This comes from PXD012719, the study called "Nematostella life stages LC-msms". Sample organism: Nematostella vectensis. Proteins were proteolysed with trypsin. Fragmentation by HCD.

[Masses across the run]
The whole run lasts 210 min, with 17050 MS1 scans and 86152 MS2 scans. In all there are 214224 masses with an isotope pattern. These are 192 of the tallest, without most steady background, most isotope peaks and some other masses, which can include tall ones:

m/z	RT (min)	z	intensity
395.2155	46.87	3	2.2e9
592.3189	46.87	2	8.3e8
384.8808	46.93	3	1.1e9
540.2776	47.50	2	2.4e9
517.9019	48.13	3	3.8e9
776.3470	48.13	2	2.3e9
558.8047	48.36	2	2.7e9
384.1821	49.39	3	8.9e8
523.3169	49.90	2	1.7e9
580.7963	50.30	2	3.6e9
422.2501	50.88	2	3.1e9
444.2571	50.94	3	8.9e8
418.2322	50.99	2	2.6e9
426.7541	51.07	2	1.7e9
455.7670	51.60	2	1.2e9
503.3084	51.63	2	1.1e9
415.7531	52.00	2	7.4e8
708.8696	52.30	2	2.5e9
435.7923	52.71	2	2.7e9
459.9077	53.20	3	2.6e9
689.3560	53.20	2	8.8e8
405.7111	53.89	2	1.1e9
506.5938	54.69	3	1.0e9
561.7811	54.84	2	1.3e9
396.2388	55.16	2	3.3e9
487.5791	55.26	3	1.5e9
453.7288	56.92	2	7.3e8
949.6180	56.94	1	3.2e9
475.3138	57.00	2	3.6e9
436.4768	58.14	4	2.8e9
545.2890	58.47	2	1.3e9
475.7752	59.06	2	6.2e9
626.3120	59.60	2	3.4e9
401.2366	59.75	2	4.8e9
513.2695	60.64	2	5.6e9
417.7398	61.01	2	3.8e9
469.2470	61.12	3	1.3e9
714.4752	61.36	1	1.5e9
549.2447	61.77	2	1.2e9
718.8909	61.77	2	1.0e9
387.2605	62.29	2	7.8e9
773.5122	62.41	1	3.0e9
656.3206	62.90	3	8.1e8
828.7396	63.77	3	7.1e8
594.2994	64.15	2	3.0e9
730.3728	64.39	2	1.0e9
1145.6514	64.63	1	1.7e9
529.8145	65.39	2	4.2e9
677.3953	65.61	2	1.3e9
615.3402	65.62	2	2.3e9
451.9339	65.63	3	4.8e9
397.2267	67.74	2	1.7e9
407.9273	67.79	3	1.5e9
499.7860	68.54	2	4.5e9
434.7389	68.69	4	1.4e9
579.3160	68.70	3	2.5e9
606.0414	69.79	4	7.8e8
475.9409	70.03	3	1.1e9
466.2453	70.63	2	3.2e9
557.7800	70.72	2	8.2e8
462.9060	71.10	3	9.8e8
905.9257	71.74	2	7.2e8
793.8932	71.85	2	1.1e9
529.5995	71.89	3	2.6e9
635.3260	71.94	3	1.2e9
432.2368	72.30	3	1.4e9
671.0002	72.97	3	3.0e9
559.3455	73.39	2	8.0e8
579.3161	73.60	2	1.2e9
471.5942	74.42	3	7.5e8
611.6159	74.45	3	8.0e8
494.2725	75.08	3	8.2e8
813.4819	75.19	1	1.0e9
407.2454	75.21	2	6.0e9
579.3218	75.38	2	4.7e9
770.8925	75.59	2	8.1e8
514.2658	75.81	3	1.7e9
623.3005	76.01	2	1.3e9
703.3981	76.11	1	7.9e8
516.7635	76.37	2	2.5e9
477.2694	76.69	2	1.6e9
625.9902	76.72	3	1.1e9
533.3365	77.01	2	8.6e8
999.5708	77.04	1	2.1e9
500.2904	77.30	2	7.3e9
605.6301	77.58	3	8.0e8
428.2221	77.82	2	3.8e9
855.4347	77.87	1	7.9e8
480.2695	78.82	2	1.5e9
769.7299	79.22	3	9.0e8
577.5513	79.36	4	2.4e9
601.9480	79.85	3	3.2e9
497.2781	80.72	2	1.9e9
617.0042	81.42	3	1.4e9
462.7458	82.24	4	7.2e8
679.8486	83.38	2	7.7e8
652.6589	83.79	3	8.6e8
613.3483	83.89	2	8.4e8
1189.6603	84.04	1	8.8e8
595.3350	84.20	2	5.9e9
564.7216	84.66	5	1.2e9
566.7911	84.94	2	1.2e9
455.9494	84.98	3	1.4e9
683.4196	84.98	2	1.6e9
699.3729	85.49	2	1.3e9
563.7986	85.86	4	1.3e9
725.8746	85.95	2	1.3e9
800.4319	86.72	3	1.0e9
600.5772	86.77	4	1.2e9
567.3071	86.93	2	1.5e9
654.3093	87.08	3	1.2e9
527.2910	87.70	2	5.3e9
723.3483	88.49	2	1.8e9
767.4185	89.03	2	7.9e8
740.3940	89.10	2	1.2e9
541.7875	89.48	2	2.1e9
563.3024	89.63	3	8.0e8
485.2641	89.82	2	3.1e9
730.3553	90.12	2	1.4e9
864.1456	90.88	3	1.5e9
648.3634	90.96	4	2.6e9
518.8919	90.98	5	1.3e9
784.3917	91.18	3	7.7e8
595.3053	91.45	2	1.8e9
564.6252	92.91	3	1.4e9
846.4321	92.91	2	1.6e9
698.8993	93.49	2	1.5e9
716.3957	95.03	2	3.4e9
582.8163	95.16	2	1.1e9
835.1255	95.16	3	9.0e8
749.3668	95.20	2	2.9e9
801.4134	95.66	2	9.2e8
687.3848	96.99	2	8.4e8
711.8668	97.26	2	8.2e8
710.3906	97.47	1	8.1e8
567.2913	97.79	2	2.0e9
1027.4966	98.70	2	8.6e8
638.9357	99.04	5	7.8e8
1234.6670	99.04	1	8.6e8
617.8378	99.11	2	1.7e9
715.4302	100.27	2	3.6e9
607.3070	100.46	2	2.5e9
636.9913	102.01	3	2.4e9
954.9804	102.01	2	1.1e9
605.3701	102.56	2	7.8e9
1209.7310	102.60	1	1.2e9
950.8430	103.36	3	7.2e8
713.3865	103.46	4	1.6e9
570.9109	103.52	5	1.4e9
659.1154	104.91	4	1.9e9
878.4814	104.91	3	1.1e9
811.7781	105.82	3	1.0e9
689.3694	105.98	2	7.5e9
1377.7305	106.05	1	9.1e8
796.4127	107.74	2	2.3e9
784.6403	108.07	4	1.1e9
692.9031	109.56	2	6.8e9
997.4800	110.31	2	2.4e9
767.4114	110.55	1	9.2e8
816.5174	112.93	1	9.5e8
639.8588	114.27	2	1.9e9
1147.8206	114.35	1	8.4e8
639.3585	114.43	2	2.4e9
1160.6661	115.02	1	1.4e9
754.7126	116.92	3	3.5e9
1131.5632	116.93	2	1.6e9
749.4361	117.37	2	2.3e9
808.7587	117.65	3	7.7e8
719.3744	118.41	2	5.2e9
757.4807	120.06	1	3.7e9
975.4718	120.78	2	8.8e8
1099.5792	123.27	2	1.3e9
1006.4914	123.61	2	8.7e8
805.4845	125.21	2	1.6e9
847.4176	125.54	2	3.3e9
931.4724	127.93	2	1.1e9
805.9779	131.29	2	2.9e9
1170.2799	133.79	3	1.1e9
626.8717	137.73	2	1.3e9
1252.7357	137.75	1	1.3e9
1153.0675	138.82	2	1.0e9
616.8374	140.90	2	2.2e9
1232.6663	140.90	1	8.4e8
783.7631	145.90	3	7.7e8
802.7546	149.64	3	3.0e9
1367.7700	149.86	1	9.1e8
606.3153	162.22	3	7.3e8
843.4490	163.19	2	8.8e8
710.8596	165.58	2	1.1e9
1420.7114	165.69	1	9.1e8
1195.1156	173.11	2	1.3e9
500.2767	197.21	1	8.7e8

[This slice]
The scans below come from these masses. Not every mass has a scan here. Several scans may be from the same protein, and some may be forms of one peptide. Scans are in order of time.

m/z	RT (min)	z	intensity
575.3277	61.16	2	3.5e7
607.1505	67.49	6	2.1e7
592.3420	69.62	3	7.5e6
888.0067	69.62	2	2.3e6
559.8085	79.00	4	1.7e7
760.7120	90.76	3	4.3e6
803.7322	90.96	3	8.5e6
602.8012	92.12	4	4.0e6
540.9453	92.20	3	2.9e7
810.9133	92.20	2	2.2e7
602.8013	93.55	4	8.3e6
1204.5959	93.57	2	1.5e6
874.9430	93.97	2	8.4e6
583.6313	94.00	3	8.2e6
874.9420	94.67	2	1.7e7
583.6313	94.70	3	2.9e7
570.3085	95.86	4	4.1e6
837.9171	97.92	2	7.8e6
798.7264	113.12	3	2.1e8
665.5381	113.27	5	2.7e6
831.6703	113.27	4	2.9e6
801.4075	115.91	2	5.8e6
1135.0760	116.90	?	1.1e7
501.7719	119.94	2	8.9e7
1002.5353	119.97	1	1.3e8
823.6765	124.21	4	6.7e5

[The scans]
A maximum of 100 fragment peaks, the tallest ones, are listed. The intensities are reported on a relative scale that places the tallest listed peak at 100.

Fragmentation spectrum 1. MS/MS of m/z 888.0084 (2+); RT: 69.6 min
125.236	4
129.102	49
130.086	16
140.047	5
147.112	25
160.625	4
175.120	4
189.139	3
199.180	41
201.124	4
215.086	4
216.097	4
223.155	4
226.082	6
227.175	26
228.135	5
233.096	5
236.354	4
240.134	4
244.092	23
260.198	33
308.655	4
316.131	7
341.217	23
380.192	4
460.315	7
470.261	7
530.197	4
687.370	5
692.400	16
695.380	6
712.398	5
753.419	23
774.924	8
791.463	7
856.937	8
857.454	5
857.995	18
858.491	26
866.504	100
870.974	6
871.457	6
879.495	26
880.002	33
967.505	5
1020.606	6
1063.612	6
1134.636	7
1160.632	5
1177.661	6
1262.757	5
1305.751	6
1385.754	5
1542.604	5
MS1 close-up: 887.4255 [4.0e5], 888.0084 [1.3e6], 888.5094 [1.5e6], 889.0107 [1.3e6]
Best candidate: LINEKNTK(carb)VTMTVLK
Conf.: good
Explained peaks: 129.102 is y1-H2O; 199.180 is a2; 260.198 is y2; 880.002 is precursor-NH3(2+) isotope; 227.175 is b2; 879.495 is precursor-NH3(2+); 147.112 is y1; 341.217 is b3; 244.092 is internal-NE; 692.400 is y6; 130.086 is y1-NH3; 774.924 is y13(2+); 791.463 is y7; 460.315 is y4; 470.261 is b4; 1305.751 is y11; 1063.612 is y9; 1177.661 is y10; 226.082 is internal-NE-H2O; 712.398 is b6; 228.135 is internal-IN; 233.096 is internal-TM; 1160.632 is y10-NH3; 201.124 is internal-VT; 216.097 is internal-NT; 215.086 is internal-TM-H2O

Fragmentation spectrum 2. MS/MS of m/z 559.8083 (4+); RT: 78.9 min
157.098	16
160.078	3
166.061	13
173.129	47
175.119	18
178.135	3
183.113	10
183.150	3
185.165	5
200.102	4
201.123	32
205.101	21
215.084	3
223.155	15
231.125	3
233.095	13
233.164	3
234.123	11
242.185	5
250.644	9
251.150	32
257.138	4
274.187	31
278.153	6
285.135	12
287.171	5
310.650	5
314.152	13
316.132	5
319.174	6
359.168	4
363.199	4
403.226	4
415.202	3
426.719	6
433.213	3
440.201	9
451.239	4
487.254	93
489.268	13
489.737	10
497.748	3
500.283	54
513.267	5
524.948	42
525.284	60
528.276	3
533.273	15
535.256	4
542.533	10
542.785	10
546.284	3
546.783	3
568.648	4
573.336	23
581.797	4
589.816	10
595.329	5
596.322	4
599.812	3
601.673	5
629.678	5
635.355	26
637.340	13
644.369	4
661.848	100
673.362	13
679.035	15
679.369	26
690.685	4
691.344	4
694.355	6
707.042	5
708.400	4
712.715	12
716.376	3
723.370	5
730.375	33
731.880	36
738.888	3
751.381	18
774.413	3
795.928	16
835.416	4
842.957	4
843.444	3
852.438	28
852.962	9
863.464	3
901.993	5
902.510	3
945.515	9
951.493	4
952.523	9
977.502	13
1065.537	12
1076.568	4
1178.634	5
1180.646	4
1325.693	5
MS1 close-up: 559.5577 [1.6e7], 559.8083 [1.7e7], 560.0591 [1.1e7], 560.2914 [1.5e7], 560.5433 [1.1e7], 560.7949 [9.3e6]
Best candidate: VTMTVLKHFINVTNHPEVR with an M+1 precursor
Conf.: firm
Explained peaks: 500.283 is y4; 173.129 is a2; 731.880 is y12(2+); 201.123 is b2; 274.187 is y2; 852.438 is y7; 635.355 is y16(3+); 679.369 is y17(3+) isotope; 751.381 is y6; 175.119 is y1; 795.928 is y13(2+); 679.035 is y17(3+); 533.273 is y9(2+); 314.152 is b3-H2O; 637.340 is y5; 712.715 is y18(3+); 1065.537 is y9; 183.113 is b2-H2O; 589.816 is y10(2+); 250.644 is y4(2+); 952.523 is y16(2+); 319.174 is y5(2+); 426.719 is y7(2+); 901.993 is y15(2+); 723.370 is y12-NH3(2+); 601.673 is y15(3+); 1178.634 is y10; 1325.693 is y11; 951.493 is y8; 568.648 is y14(3+); 835.416 is y7-NH3; 403.226 is y3; 433.213 is b4; 415.202 is b4-H2O

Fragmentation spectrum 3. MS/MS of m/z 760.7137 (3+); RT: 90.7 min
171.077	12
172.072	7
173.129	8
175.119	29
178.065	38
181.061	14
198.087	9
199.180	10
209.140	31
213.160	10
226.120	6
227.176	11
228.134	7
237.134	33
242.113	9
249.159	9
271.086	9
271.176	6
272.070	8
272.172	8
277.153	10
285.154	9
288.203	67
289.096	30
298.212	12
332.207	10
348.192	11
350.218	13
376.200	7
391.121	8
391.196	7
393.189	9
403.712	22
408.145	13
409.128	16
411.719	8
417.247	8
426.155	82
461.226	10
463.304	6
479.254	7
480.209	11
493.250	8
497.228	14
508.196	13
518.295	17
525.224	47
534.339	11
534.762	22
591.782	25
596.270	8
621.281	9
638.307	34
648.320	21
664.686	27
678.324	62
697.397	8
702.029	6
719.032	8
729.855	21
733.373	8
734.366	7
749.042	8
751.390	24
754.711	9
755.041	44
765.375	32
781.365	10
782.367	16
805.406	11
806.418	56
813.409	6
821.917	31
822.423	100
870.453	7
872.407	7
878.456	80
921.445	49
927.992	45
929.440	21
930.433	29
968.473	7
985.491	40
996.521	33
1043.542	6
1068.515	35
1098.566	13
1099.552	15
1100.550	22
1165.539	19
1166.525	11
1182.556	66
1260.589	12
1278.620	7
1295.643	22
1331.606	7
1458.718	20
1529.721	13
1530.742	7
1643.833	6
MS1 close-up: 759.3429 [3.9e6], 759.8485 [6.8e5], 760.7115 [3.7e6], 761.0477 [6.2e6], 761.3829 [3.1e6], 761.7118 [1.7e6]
Best candidate: C(cam)QHVILAYLNFDKC(cam)TELR
Conf.: firm
Explained peaks: 822.423 is b7; 426.155 is b3; 878.456 is y14(2+); 288.203 is y2; 1182.556 is y9; 678.324 is y5; 806.418 is y6; 921.445 is y7; 525.224 is b4; 927.992 is y15(2+); 755.041 is precursor-NH3(3+); 985.491 is b8; 1068.515 is y8; 638.307 is b5; 237.134 is internal-HV; 996.521 is y16(2+); 765.375 is y12(2+); 209.140 is internal-HV-CO; 821.917 is y13(2+); 289.096 is b2; 175.119 is y1; 664.686 is y16(3+); 591.782 is y9(2+); 751.390 is b6; 1295.643 is y10; 534.762 is y8(2+); 403.712 is y6(2+); 729.855 is y11(2+); 648.320 is y10(2+); 1165.539 is y9-NH3; 518.295 is y4; 409.128 is b3-NH3; 497.228 is a4; 408.145 is b3-H2O; 508.196 is b4-NH3; 1098.566 is b9; 350.218 is internal-HVI; 298.212 is internal-ILA; 227.176 is internal-IL; 805.406 is b7-NH3; 348.192 is internal-LAY; 461.226 is y7(2+); 199.180 is internal-IL-CO; 277.153 is internal-YL; 213.160 is internal-VI; 754.711 is precursor-H2O(3+); 249.159 is internal-YL-CO; 271.086 is b2-H2O; 621.281 is b5-NH3; 417.247 is y3; 272.070 is b2-NH3; 493.250 is b8(2+); 411.719 is b7(2+); 1278.620 is y10-NH3; 734.366 is b6-NH3; 968.473 is b8-NH3; 228.134 is internal-LN; 376.200 is b6(2+); 391.196 is internal-YLN; 463.304 is internal-HVIL; 271.176 is y2-NH3; 813.409 is y13-NH3(2+)

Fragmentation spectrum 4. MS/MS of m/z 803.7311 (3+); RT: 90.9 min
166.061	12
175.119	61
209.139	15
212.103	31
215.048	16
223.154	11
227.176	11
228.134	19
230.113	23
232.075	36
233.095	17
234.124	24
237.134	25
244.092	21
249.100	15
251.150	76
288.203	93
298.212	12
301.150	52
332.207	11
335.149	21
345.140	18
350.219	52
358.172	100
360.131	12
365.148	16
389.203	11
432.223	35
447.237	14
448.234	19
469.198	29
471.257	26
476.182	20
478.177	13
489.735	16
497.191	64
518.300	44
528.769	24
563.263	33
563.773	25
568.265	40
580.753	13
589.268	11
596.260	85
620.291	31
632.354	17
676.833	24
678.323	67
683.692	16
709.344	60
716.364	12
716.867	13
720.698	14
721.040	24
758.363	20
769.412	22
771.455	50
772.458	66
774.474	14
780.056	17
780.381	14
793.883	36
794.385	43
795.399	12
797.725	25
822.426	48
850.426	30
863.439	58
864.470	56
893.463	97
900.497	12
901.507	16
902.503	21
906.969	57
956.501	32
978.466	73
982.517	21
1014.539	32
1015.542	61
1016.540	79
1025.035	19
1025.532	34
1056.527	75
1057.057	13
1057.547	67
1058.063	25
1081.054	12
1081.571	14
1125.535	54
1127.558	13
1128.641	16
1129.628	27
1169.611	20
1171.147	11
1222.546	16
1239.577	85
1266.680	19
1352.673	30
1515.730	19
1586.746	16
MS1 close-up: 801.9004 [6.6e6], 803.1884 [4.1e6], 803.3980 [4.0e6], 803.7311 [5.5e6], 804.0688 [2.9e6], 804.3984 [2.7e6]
Compared with scan 3, this peptide measures about 129.05 Da heavier. Recurring here: scan 3's y1, y2 and y5. Moved by the same mass, divided by the ion's charge: scan 3's y11(2+) to 794.385 (y12(2+) here).
Best candidate: AC(cam)QHVILAYLNFDK(cm)C(cam)TELR
Conf.: fair
Explained peaks: 893.463 is b8; 288.203 is y2; 596.260 is b5; 1056.527 is b9; 678.323 is y5; 497.191 is b4; 175.119 is y1; 709.344 is b6; 350.219 is internal-HVI; 822.426 is b7; 794.385 is y12(2+); 568.265 is a5; 232.075 is b2; 1025.532 is y16(2+); 469.198 is a4; 797.725 is precursor-H2O(3+); 528.769 is b9(2+); 1169.611 is b10; 1222.546 is y9-H2O; 249.100 is b4(2+); 447.237 is b8(2+); 360.131 is b3; 298.212 is internal-ILA

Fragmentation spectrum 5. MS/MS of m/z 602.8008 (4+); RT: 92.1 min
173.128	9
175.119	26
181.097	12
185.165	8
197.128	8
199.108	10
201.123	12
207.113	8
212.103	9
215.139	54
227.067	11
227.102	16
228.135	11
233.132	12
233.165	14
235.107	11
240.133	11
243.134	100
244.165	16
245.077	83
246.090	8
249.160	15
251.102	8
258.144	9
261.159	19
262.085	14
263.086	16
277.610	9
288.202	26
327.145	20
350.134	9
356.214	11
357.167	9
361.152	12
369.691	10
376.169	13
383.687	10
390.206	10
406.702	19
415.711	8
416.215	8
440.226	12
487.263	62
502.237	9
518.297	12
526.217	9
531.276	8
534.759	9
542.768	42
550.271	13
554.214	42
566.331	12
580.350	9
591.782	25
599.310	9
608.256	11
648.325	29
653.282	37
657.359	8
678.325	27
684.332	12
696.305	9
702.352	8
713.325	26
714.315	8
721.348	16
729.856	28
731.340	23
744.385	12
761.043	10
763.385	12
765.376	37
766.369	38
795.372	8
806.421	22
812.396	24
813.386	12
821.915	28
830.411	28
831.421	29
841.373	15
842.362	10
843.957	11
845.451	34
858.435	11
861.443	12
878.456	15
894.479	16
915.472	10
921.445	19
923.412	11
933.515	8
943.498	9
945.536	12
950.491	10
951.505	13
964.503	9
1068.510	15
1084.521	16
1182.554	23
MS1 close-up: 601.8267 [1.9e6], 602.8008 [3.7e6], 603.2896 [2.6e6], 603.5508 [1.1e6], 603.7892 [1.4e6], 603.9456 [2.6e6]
Relative to scan 3, the neutral mass is about 128.05 Da heavier. The peaks in common include that scan's y8(2+), y9, y9(2+), y10(2+), y11(2+), y12(2+), y13(2+) and y14(2+). Moved by the same mass, divided by the ion's charge: that scan's b3 to 554.214 (b4 here), b4 to 653.282 (b5 here), b5 to 766.369 (b6 here), b6(2+) to 440.226 (b7(2+) here), b7 to 950.491 (b8 here).
Best candidate: AC(cam)QH(cam)VILAYLNFDKC(cam)TELR
Conf.: tentative
Next best: (cam)-AC(cam)QHVILAYLNFDKC(cam)TELR (speculative)
Explained peaks under the best match: 554.214 is b4; 766.369 is b6; 653.282 is b5; 765.376 is y12(2+); 648.325 is y10(2+); 729.856 is y11(2+); 821.915 is y13(2+); 678.325 is y5; 288.202 is y2; 175.119 is y1; 591.782 is y9(2+); 1182.554 is y9; 806.421 is y6; 327.145 is b5(2+); 921.445 is y7; 721.348 is y11-NH3(2+); 878.456 is y14(2+); 1068.510 is y8; 440.226 is b7(2+); 518.297 is y4; 744.385 is b12(2+); 861.443 is b7-H2O; 383.687 is b6(2+); 950.491 is b8; 526.217 is a4; 534.759 is y8(2+); 277.610 is b4(2+)

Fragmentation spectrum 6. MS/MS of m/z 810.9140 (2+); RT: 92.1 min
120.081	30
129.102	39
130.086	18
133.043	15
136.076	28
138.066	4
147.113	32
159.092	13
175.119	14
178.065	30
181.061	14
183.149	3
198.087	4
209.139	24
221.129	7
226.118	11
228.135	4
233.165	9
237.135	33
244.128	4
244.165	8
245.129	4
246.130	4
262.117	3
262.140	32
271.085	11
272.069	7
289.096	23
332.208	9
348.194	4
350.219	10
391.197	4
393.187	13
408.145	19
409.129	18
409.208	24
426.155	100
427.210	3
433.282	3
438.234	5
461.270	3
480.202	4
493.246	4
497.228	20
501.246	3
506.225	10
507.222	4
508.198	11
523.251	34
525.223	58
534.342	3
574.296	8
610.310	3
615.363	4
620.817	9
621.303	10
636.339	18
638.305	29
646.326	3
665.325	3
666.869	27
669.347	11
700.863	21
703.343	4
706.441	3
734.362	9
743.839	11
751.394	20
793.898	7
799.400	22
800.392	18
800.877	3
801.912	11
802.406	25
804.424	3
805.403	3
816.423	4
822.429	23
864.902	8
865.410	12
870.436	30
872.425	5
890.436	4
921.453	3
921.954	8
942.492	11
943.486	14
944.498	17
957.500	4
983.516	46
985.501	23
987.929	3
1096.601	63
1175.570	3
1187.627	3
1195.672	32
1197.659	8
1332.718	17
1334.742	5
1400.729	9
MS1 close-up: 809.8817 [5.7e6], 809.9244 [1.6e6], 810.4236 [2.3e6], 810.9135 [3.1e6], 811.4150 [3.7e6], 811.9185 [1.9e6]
Compared with scan 3, this peptide measures about 659.31 Da lighter. Shared peaks include that scan's b2, b3, b4, b5, b6, b7, b8 and b8(2+). Shifted by that mass: scan 3's y6 to 147.113 (y1 here), y7 to 262.140 (y2 here), y8 to 409.208 (y3 here), y9 to 523.251 (y4 here), y10 to 636.339 (y5 here).
Best candidate: C(cam)QHVILAYLNFDK
Conf.: firm
Explained peaks: 426.155 is b3; 1096.601 is y9; 525.223 is b4; 983.516 is y8; 129.102 is y1-H2O; 523.251 is y4; 237.135 is internal-HV; 262.140 is y2; 147.113 is y1; 1195.672 is y10; 120.081 is immonium F; 870.436 is y7; 638.305 is b5; 136.076 is immonium Y; 666.869 is y11(2+); 802.406 is precursor-NH3(2+); 409.208 is y3; 209.139 is internal-HV-CO; 822.429 is b7; 985.501 is b8; 289.096 is b2; 799.400 is y6; 751.394 is b6; 497.228 is a4; 408.145 is b3-H2O; 409.129 is b3-NH3; 130.086 is y1-NH3; 636.339 is y5; 1332.718 is y11; 133.043 is a1; 801.912 is precursor-H2O(2+); 508.198 is b4-NH3; 271.085 is b2-H2O; 350.219 is internal-HVI; 506.225 is y4-NH3; 734.362 is b6-NH3; 272.069 is b2-NH3; 228.135 is internal-LN; 493.246 is b8(2+); 348.194 is internal-LAY; 244.128 is y2-H2O; 391.197 is y3-H2O; 957.500 is a8; 262.117 is internal-NF; 805.403 is b7-NH3; 610.310 is a5; 804.424 is b7-H2O; 427.210 is y7-NH3(2+)

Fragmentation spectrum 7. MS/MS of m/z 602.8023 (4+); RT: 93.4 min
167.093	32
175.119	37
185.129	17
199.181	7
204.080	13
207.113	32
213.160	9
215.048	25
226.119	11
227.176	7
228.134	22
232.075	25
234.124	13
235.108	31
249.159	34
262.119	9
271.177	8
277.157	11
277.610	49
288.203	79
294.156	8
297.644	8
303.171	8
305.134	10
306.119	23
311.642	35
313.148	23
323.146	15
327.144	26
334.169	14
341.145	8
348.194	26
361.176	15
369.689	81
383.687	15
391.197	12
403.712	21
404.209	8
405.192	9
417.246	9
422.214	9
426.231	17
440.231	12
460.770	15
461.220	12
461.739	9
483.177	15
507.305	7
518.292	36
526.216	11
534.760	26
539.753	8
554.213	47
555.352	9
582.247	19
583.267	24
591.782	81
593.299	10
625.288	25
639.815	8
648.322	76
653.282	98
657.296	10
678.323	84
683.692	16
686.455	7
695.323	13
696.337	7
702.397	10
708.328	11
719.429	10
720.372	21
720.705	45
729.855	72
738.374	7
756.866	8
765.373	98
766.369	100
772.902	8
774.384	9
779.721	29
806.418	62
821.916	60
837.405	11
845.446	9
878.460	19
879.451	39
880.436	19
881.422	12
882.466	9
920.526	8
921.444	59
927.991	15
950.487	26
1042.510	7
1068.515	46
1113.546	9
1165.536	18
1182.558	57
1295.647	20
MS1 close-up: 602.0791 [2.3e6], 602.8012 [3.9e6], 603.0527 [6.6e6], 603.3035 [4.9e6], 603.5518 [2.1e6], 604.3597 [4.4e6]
Relative to scan 3, the neutral mass is about 128.06 Da heavier. The peaks in common include that scan's y9(2+), y10, y10(2+), y11(2+), y12(2+), y13(2+), y14(2+) and y15(2+). Moved by the same mass, divided by the ion's charge: scan 3's b3 to 554.213 (b4 here), b4 to 653.282 (b5 here), b5 to 766.369 (b6 here), b6 to 879.451 (b7 here), b6(2+) to 440.231 (b7(2+) here).
Best candidate: AC(cam)QH(cam)VILAYLNFDKC(cam)TELR
Conf.: good
Explained peaks: 766.369 is b6; 653.282 is b5; 765.373 is y12(2+); 678.323 is y5; 591.782 is y9(2+); 288.203 is y2; 648.322 is y10(2+); 729.855 is y11(2+); 806.418 is y6; 821.916 is y13(2+); 921.444 is y7; 1182.558 is y9; 277.610 is b4(2+); 554.213 is b4; 1068.515 is y8; 879.451 is b7; 175.119 is y1; 518.292 is y4; 207.113 is internal-AY-CO; 235.108 is internal-AY; 779.721 is y18(3+); 950.487 is b8; 327.144 is b5(2+); 534.760 is y8(2+); 348.194 is internal-LAY; 232.075 is b2; 625.288 is a5; 583.267 is y9-NH3(2+); 228.134 is internal-LN; 403.712 is y6(2+); 1295.647 is y10; 878.460 is y14(2+); 582.247 is internal-C(cam)QH(cam)V; 1165.536 is y9-NH3; 185.129 is internal-LA; 683.692 is y16(3+); 927.991 is y15(2+); 323.146 is internal-QH(cam); 383.687 is b6(2+); 483.177 is internal-C(cam)QH(cam); 234.124 is internal-NF-CO; 204.080 is a2; 391.197 is internal-YLN; 440.231 is b7(2+); 526.216 is a4; 1113.546 is b9; 422.214 is internal-QH(cam)V; 262.119 is internal-NF; 417.246 is y3; 213.160 is internal-VI; 294.156 is internal-H(cam)V; 639.815 is y10-NH3(2+); 271.177 is y2-NH3; 756.866 is y12-NH3(2+); 199.181 is internal-IL-CO; 227.176 is internal-IL; 738.374 is a6

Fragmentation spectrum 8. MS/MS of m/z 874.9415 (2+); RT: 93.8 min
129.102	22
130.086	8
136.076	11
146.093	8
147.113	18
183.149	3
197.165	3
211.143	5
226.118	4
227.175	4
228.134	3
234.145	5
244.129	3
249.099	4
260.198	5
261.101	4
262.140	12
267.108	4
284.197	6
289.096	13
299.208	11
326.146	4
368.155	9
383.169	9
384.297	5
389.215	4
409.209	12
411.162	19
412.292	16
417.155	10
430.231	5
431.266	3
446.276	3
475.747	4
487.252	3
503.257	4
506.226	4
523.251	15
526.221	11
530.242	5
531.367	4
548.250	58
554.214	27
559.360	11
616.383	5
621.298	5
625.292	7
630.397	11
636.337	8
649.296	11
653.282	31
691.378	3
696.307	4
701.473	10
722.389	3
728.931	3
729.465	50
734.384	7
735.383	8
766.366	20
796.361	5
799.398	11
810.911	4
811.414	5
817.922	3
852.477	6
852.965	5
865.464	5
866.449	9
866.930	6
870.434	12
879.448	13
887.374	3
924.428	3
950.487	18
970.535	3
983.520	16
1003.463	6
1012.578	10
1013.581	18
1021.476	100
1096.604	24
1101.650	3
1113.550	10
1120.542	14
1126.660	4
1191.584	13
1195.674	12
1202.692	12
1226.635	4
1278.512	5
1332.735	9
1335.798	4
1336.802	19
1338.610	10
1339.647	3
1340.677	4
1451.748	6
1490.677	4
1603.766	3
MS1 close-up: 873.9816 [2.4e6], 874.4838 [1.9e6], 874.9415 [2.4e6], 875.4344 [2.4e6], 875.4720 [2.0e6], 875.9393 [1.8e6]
Against scan 6, the neutral mass is about 128.06 Da heavier. Shared peaks include that scan's y4, y5, y6, y7, y8, y9, y10 and y11. Shifted by that mass: scan 6's b2 to 417.155 (b3 here), b3 to 554.214 (b4 here), b4 to 653.282 (b5 here), b5 to 766.366 (b6 here), b6 to 879.448 (b7 here).
Best candidate: (cam)-AC(cam)QHVILAYLNFDK
Conf.: good
Explained peaks: 653.282 is b5; 554.214 is b4; 1096.604 is y9; 129.102 is y1-H2O; 766.366 is b6; 950.487 is b8; 147.113 is y1; 983.520 is y8; 523.251 is y4; 289.096 is b2; 879.448 is b7; 409.209 is y3; 1195.674 is y10; 870.434 is y7; 262.140 is y2; 136.076 is immonium Y; 526.221 is a4; 799.398 is y6; 417.155 is b3; 1113.550 is b9; 1332.735 is y11; 130.086 is y1-NH3; 636.337 is y5; 811.414 is y13(2+) isotope; 475.747 is b8(2+); 506.226 is y4-NH3; 810.911 is y13(2+); 1340.677 is b11; 1226.635 is b10; 261.101 is a2; 244.129 is y2-H2O; 722.389 is y12-NH3(2+)

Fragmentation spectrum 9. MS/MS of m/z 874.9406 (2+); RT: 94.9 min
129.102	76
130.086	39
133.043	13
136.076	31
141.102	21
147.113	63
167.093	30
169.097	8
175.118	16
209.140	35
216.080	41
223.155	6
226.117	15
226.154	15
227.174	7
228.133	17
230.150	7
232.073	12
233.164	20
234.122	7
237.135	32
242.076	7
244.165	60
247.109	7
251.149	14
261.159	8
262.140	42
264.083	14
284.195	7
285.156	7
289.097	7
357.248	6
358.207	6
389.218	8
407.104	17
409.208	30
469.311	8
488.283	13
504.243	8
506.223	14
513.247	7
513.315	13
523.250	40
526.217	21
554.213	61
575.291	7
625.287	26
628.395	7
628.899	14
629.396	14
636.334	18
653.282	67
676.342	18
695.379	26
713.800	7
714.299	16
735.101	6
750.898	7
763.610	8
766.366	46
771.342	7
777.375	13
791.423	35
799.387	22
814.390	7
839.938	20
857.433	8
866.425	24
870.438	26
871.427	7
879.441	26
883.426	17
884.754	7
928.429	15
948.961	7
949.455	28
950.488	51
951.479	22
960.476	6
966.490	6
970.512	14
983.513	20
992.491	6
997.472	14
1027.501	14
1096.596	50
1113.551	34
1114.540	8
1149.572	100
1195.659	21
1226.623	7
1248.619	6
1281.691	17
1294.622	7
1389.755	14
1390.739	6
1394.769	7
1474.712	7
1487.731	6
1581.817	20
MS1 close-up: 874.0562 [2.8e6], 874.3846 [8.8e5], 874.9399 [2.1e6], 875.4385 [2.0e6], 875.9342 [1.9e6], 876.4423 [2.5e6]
The same precursor as scan 8. A modification may sit on another residue here, which would move the fragments between the two sites. The peaks in common include that scan's y3, y4, y5, y6, y7, y8, y9 and y10.
Best candidate: AC(cam)QH(cam)VILAYLNFDK
Conf.: good
Explained peaks: 129.102 is y1-H2O; 653.282 is b5; 147.113 is y1; 554.213 is b4; 950.488 is b8; 1096.596 is y9; 766.366 is b6; 262.140 is y2; 523.250 is y4; 130.086 is y1-NH3; 1113.551 is b9; 136.076 is immonium Y; 409.208 is y3; 695.379 is y11(2+); 625.287 is a5; 879.441 is b7; 870.438 is y7; 866.425 is precursor-NH3(2+); 799.387 is y6; 1195.659 is y10; 526.217 is a4; 983.513 is y8; 636.334 is y5; 228.133 is internal-LN; 506.223 is y4-NH3; 1389.755 is y11; 133.043 is immonium C(cam); 232.073 is b2; 227.174 is internal-IL; 289.097 is internal-C(cam)Q; 1226.623 is b10; 750.898 is y12-NH3(2+); 1487.731 is b12; 966.490 is y8-NH3

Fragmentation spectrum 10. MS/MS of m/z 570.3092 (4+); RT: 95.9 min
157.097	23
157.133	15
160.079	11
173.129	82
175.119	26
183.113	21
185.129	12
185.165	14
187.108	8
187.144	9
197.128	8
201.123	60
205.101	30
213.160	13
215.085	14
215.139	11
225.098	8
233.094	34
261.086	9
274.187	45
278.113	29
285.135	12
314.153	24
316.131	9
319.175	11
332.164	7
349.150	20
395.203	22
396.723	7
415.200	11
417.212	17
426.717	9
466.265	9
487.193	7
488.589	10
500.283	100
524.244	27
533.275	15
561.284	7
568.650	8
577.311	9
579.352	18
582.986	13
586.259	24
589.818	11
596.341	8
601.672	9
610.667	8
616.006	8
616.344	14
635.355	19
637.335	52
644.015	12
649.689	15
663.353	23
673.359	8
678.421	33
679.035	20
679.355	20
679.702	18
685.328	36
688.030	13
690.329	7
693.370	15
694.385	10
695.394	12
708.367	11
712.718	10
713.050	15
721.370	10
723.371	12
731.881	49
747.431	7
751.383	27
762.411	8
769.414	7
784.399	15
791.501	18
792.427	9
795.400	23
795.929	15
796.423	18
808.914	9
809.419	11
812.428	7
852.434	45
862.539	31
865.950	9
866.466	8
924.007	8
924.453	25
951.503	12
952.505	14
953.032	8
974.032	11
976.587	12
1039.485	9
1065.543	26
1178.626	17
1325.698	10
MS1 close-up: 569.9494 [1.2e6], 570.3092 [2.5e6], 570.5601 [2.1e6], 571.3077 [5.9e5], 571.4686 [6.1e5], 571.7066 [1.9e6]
Best candidate: VTMTVLK(carb)HFINVTNHPEVR
Conf.: fair
Explained peaks: 500.283 is y4; 173.129 is a2; 201.123 is b2; 637.335 is y5; 731.881 is y12(2+); 274.187 is y2; 852.434 is y7; 233.094 is internal-TM; 205.101 is internal-TM-CO; 751.383 is y6; 1065.543 is y9; 175.119 is y1; 314.153 is b3-H2O; 663.353 is y11(2+); 183.113 is b2-H2O; 1178.626 is y10; 693.370 is y17(3+); 533.275 is y9(2+); 649.689 is y16(3+); 215.085 is internal-TM-H2O; 952.505 is y8 isotope; 616.344 is y15(3+) isotope; 185.165 is internal-VL-CO; 582.986 is y14(3+); 213.160 is internal-VL; 951.503 is y8; 285.135 is internal-HF; 723.371 is y12-NH3(2+); 415.200 is b4-H2O; 319.175 is y5(2+); 589.818 is y10(2+); 809.419 is y13-NH3(2+) isotope; 974.032 is y16(2+); 1325.698 is y11; 808.914 is y13-NH3(2+); 426.717 is y7(2+); 616.006 is y15(3+); 332.164 is b3

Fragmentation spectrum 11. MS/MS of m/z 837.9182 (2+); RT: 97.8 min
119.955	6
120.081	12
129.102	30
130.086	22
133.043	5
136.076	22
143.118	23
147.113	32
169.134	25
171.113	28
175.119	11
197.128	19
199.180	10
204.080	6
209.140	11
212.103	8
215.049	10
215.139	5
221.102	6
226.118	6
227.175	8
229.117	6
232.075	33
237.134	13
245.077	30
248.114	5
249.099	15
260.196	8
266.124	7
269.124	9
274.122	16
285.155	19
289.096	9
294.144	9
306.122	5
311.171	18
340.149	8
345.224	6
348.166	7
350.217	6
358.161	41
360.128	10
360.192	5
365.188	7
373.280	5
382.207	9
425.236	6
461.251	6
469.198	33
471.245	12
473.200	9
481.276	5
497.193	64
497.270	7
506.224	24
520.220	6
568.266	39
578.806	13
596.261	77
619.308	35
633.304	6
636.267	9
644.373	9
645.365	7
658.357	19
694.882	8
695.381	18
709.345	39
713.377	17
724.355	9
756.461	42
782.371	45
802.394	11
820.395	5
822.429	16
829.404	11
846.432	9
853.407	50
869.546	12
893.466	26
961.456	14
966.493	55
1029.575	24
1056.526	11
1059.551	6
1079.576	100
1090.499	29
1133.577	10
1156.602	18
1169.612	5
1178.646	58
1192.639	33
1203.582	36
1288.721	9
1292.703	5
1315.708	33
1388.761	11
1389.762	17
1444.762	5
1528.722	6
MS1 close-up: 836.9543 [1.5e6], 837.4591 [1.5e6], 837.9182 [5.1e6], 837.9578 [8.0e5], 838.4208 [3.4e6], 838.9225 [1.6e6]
Against scan 9, the neutral mass is about 74.04 Da lighter. The peaks in common include that scan's b2 and y1. Shifted by that mass, divided by the ion's charge: that scan's y11 to 1315.708, y11(2+) to 658.357.
Best candidate: AC(cam)QHVILAYLN(-nh3)FDK
Conf.: fair
Explained peaks: 1079.576 is y9; 596.261 is b5; 497.193 is b4; 1178.646 is y10; 966.493 is y8; 853.407 is y7; 782.371 is y6; 709.345 is b6; 568.266 is a5; 619.308 is y5; 469.198 is a4; 1315.708 is y11; 232.075 is b2; 147.113 is y1; 129.102 is y1-H2O; 893.466 is b8; 506.224 is y4; 130.086 is y1-NH3; 136.076 is immonium Y; 658.357 is y11(2+); 713.377 is y12-H2O(2+); 822.429 is b7; 237.134 is internal-HV; 120.081 is immonium F; 209.140 is internal-HV-CO; 802.394 is y13(2+); 1056.526 is b9; 829.404 is precursor-NH3(2+); 199.180 is internal-IL-CO; 473.200 is internal-LN(-nh3)FD; 289.096 is internal-C(cam)Q; 227.175 is internal-IL; 266.124 is internal-QH; 204.080 is a2; 1528.722 is b13; 350.217 is internal-HVI; 133.043 is immonium C(cam); 1169.612 is b10

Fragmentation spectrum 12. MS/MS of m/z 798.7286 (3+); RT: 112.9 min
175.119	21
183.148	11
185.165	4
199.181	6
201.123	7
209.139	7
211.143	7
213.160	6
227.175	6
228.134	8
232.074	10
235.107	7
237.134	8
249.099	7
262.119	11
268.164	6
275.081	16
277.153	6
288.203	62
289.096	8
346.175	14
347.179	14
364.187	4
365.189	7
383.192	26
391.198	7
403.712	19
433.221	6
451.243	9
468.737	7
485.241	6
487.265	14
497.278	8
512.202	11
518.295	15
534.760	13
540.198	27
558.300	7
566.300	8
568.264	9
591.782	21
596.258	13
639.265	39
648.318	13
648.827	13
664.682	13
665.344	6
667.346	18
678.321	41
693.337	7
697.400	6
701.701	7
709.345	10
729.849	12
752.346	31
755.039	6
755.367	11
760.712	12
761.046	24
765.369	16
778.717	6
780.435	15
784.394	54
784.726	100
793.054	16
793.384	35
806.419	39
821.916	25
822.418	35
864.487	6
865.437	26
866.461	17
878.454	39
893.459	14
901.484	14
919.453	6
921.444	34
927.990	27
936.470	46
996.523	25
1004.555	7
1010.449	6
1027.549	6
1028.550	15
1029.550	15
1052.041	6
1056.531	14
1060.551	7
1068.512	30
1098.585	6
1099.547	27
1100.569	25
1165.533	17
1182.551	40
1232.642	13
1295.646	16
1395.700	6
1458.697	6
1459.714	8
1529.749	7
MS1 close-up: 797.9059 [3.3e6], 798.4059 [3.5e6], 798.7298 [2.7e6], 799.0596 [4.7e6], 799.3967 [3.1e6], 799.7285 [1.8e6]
Relative to scan 7, this peptide measures about 14.02 Da lighter. The peaks in common include that scan's y9(2+), y10, y10(2+), y11(2+), y12(2+), y13(2+), y14(2+) and y15(2+). Shifted by that mass, divided by the ion's charge: that scan's b4 to 540.198, b5 to 639.265, b6 to 752.346, b7 to 865.437, b7(2+) to 433.221.
Best candidate: (carb)-AC(cam)QHVILAYLNFDKC(cam)TELR
Conf.: fair
Explained peaks: 288.203 is y2; 936.470 is b8; 678.321 is y5; 1182.551 is y9; 878.454 is y14(2+); 806.419 is y6; 639.265 is b5; 793.384 is precursor-NH3(3+) isotope; 822.418 is y13(2+) isotope; 921.444 is y7; 752.346 is b6; 1068.512 is y8; 1099.547 is b9; 927.990 is y15(2+); 540.198 is b4; 865.437 is b7; 996.523 is y16(2+); 821.916 is y13(2+); 761.046 is y18(3+) isotope; 175.119 is y1; 591.782 is y9(2+); 403.712 is y6(2+); 1165.533 is y9-NH3; 1295.646 is y10; 793.054 is precursor-NH3(3+); 765.369 is y12(2+); 275.081 is b2; 518.295 is y4; 648.318 is y10(2+); 534.760 is y8(2+); 664.682 is y16(3+); 729.849 is y11(2+); 760.712 is y18(3+); 512.202 is a4; 262.119 is internal-NF; 289.096 is internal-C(cam)Q; 228.134 is internal-LN; 237.134 is internal-HV; 468.737 is b8(2+); 1529.749 is y12; 391.198 is internal-YLN; 1060.551 is y17(2+); 209.139 is internal-HV-CO; 235.107 is internal-AY; 227.175 is internal-IL; 919.453 is b8-NH3; 1052.041 is y17-NH3(2+); 433.221 is b7(2+); 277.153 is internal-YL; 213.160 is internal-VI; 1458.697 is y11; 199.181 is internal-IL-CO; 185.165 is internal-VI-CO

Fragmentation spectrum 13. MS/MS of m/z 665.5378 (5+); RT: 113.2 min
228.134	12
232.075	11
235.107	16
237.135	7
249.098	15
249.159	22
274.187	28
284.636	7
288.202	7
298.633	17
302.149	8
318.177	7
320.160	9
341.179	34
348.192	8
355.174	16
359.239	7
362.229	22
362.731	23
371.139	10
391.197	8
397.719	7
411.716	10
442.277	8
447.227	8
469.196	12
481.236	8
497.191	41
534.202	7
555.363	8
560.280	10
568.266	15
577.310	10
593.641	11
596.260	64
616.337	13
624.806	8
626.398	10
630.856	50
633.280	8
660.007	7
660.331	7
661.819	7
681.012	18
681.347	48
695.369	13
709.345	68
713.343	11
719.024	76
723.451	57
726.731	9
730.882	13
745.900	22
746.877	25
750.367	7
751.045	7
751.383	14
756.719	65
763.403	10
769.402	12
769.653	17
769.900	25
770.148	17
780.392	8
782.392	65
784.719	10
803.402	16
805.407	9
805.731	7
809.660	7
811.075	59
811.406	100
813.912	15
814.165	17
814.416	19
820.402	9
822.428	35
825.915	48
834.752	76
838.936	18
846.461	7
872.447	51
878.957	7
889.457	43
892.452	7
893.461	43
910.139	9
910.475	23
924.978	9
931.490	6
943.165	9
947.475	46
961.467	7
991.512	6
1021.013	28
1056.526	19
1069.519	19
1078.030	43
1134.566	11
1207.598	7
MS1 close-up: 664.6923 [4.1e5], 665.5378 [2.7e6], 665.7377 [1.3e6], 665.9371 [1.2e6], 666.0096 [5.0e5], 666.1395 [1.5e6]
Best candidate: AC(cam)QHVILAYLNFDKC(cam)TELRVESVW(diox)ALR
Conf.: good
Explained peaks: 811.406 is b20(3+); 834.752 is y20(3+); 719.024 is y17(3+); 709.345 is b6; 756.719 is y18(3+); 596.260 is b5; 811.075 is y19(3+); 872.447 is y21(3+); 630.856 is y10(2+); 825.915 is y13(2+); 681.347 is a6; 947.475 is y15(2+); 893.461 is b8; 1078.030 is y17(2+); 497.191 is b4; 822.428 is b7; 1021.013 is y16(2+); 910.475 is y22(3+) isotope; 745.900 is y12(2+); 1056.526 is b9; 1069.519 is y17-NH3(2+); 681.012 is y16(3+); 298.633 is b5(2+); 355.174 is b6(2+); 235.107 is internal-AY; 249.098 is b4(2+); 568.266 is a5; 695.369 is y11(2+); 228.134 is internal-LN; 469.196 is a4; 1134.566 is y18(2+); 232.075 is b2; 593.641 is y14(3+); 577.310 is y4; 560.280 is y4-NH3; 411.716 is b7(2+); 763.403 is y6; 910.139 is y22(3+); 805.407 is b7-NH3; 943.165 is y23(3+); 348.192 is internal-LAY; 391.197 is internal-YLN; 892.452 is y7; 237.135 is internal-HV; 359.239 is y3; 288.202 is y2; 1207.598 is b20-H2O(2+); 991.512 is y8

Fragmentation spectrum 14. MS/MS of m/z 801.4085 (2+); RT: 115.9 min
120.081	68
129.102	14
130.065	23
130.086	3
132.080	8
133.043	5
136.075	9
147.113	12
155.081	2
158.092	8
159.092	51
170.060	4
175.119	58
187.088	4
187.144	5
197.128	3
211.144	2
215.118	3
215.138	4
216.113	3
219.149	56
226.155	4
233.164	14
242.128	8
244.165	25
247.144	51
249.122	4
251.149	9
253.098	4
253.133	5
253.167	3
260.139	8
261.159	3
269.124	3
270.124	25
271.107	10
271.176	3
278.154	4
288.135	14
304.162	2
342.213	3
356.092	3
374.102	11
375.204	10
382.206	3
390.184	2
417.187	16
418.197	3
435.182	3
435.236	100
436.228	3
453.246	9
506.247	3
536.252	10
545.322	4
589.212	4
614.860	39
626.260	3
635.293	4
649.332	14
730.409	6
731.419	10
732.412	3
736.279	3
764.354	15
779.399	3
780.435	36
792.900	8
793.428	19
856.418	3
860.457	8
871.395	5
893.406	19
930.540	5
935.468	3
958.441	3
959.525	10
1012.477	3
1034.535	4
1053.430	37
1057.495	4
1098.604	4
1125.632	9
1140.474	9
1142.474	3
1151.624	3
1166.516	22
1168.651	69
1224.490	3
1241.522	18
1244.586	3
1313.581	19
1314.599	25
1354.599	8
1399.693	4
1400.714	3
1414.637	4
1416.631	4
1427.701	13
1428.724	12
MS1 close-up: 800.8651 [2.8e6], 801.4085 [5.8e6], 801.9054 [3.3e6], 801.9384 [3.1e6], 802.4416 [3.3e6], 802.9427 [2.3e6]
Best candidate: C(pyrocam)TELRVESVWALR
Conf.: fair
Explained peaks: 175.119 is y1; 159.092 is immonium W; 614.860 is y10(2+); 1314.599 is b11; 1427.701 is b12; 374.102 is b3; 731.419 is y6; 959.525 is y8; 792.900 is precursor-NH3(2+); 860.457 is y7; 158.092 is y1-NH3; 871.395 is b7; 1057.495 is b9; 1399.693 is a12; 1098.604 is y9-NH3; 545.322 is y4; 342.213 is y3-NH3; 626.260 is b5-NH3; 271.176 is y2-NH3; 356.092 is b3-H2O; 958.441 is b8

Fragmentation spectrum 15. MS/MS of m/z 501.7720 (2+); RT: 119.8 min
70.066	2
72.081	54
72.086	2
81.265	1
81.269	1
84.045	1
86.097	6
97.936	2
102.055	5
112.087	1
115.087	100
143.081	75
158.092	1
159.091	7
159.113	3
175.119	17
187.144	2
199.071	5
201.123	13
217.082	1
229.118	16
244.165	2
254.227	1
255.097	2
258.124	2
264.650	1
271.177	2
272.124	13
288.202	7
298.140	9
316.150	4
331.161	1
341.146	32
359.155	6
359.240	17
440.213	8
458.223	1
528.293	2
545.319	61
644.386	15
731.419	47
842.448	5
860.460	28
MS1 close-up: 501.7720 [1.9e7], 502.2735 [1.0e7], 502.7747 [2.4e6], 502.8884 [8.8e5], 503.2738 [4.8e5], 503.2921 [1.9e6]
Best candidate: (carb)-VESVWALR
Conf.: good
Explained peaks: 115.087 is a1; 143.081 is b1; 545.319 is y4; 72.081 is immonium V; 731.419 is y6; 341.146 is b3-H2O; 860.460 is y7; 359.240 is y3; 175.119 is y1; 644.386 is y5; 272.124 is b2; 298.140 is internal-ESV-H2O; 440.213 is b4-H2O; 288.202 is y2; 159.091 is immonium W; 86.097 is immonium L/I; 359.155 is b3; 102.055 is immonium E; 199.071 is internal-ES-H2O; 842.448 is y7-H2O; 316.150 is internal-ESV; 258.124 is internal-WA; 528.293 is y4-NH3; 271.177 is y2-NH3; 264.650 is y4-NH3(2+); 331.161 is a3; 458.223 is b4; 158.092 is y1-NH3; 112.087 is immonium R-NH3; 217.082 is internal-ES; 84.045 is immonium E-H2O

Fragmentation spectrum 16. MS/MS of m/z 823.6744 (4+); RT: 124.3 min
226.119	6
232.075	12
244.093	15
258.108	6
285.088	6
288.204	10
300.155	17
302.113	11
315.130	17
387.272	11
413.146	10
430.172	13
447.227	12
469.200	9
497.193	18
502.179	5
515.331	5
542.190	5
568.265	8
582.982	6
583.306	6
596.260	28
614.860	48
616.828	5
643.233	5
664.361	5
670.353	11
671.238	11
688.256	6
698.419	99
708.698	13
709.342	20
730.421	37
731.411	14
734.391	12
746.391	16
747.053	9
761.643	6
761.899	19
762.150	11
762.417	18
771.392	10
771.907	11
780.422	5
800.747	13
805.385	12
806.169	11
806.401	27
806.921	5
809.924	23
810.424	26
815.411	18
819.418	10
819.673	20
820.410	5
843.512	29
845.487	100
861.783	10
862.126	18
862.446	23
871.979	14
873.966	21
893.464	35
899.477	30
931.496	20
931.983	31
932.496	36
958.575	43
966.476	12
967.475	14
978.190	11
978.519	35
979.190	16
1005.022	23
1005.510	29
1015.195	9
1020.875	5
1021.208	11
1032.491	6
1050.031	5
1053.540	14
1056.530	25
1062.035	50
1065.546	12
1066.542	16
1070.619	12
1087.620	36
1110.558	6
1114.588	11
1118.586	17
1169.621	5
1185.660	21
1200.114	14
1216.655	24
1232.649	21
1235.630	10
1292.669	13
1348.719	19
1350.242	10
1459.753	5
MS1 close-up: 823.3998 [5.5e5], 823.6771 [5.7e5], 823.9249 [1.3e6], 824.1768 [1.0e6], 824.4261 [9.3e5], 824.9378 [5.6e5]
Against scan 13, the neutral mass is about 31.98 Da lighter. Recurring here: scan 13's b2, b4, b5, b6, b8, b9 and y2. Moved by the same mass, divided by the ion's charge: that scan's y6 to 731.411, y10(2+) to 614.860, y13(2+) to 809.924, y14(3+) to 582.982, y15(2+) to 931.496.
Best candidate: AC(cam)QHVILAYLNFDKC(cam)TELRVESVWALR
Conf.: firm
Explained peaks: 1062.035 is y17(2+); 614.860 is y10(2+); 932.496 is y23(3+); 893.464 is b8; 978.519 is y24(3+) isotope; 899.477 is y22(3+); 596.260 is b5; 810.424 is y13(2+) isotope; 1056.530 is b9; 1005.022 is y16(2+); 809.924 is y13(2+); 873.966 is y14(2+); 931.496 is y15(2+); 819.673 is precursor-NH3(4+) isotope; 709.342 is b6; 1348.719 is y22(2+); 497.193 is b4; 862.126 is y21(3+) isotope; 1118.586 is y18(2+); 731.411 is y6; 1200.114 is y19(2+); 1053.540 is y17-NH3(2+); 232.075 is b2; 670.353 is y16(3+); 1021.208 is y25(3+) isotope; 978.190 is y24(3+); 819.418 is precursor-NH3(4+); 1235.630 is y20(2+); 861.783 is y21(3+); 288.204 is y2; 469.200 is a4; 568.265 is a5; 1032.491 is b17(2+); 582.982 is y14(3+); 1169.621 is b10; 1020.875 is y25(3+)

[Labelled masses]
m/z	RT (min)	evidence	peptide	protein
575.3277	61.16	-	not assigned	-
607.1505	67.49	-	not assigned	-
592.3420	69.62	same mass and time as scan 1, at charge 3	LINEKNTK(carb)VTMTVLK	Vitellogenin (A7S177)
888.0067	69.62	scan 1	LINEKNTK(carb)VTMTVLK	Vitellogenin (A7S177)
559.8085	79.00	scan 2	VTMTVLKHFINVTNHPEVR with an M+1 precursor	Vitellogenin (A7S177)
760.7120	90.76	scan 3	C(cam)QHVILAYLNFDKC(cam)TELR	Vitellogenin (A7S177)
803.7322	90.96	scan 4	AC(cam)QHVILAYLNFDK(cm)C(cam)TELR (uncertain)	Vitellogenin (A7S177), if the peptide is right
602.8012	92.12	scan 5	AC(cam)QH(cam)VILAYLNFDKC(cam)TELR (uncertain)	Vitellogenin (A7S177), if the peptide is right
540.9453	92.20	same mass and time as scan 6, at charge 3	C(cam)QHVILAYLNFDK	Vitellogenin (A7S177)
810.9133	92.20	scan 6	C(cam)QHVILAYLNFDK	Vitellogenin (A7S177)
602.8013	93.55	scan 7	AC(cam)QH(cam)VILAYLNFDKC(cam)TELR	Vitellogenin (A7S177)
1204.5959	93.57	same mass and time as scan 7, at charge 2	AC(cam)QH(cam)VILAYLNFDKC(cam)TELR	Vitellogenin (A7S177)
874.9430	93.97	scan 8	(cam)-AC(cam)QHVILAYLNFDK	Vitellogenin (A7S177)
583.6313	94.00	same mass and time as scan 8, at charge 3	(cam)-AC(cam)QHVILAYLNFDK	Vitellogenin (A7S177)
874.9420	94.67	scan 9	AC(cam)QH(cam)VILAYLNFDK	Vitellogenin (A7S177)
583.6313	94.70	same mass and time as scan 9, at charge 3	AC(cam)QH(cam)VILAYLNFDK	Vitellogenin (A7S177)
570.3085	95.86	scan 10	VTMTVLK(carb)HFINVTNHPEVR (uncertain)	Vitellogenin (A7S177), if the peptide is right
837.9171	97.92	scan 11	AC(cam)QHVILAYLN(-nh3)FDK (uncertain)	Vitellogenin (A7S177), if the peptide is right
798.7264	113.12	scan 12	(carb)-AC(cam)QHVILAYLNFDKC(cam)TELR (uncertain)	Vitellogenin (A7S177), if the peptide is right
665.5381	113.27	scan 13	AC(cam)QHVILAYLNFDKC(cam)TELRVESVW(diox)ALR	Vitellogenin (A7S177)
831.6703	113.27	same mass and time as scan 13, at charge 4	AC(cam)QHVILAYLNFDKC(cam)TELRVESVW(diox)ALR	Vitellogenin (A7S177)
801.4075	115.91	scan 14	C(pyrocam)TELRVESVWALR (uncertain)	Vitellogenin (A7S177), if the peptide is right
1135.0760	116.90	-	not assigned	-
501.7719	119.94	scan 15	(carb)-VESVWALR	Vitellogenin (A7S177)
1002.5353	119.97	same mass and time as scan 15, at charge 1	(carb)-VESVWALR	Vitellogenin (A7S177)
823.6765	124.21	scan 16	AC(cam)QHVILAYLNFDKC(cam)TELRVESVWALR	Vitellogenin (A7S177)

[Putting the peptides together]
- Scans 1, 2, 3, 6, 7, 8, 9, 13, 15 and 16: 8 peptides of Vitellogenin (NEMVEDRAFT_v1g205229, A7S177). These scans cover residues 577-603 and 605-631 of its 1488 residues. Scans 4, 5, 10, 11, 12 and 14 may belong here too.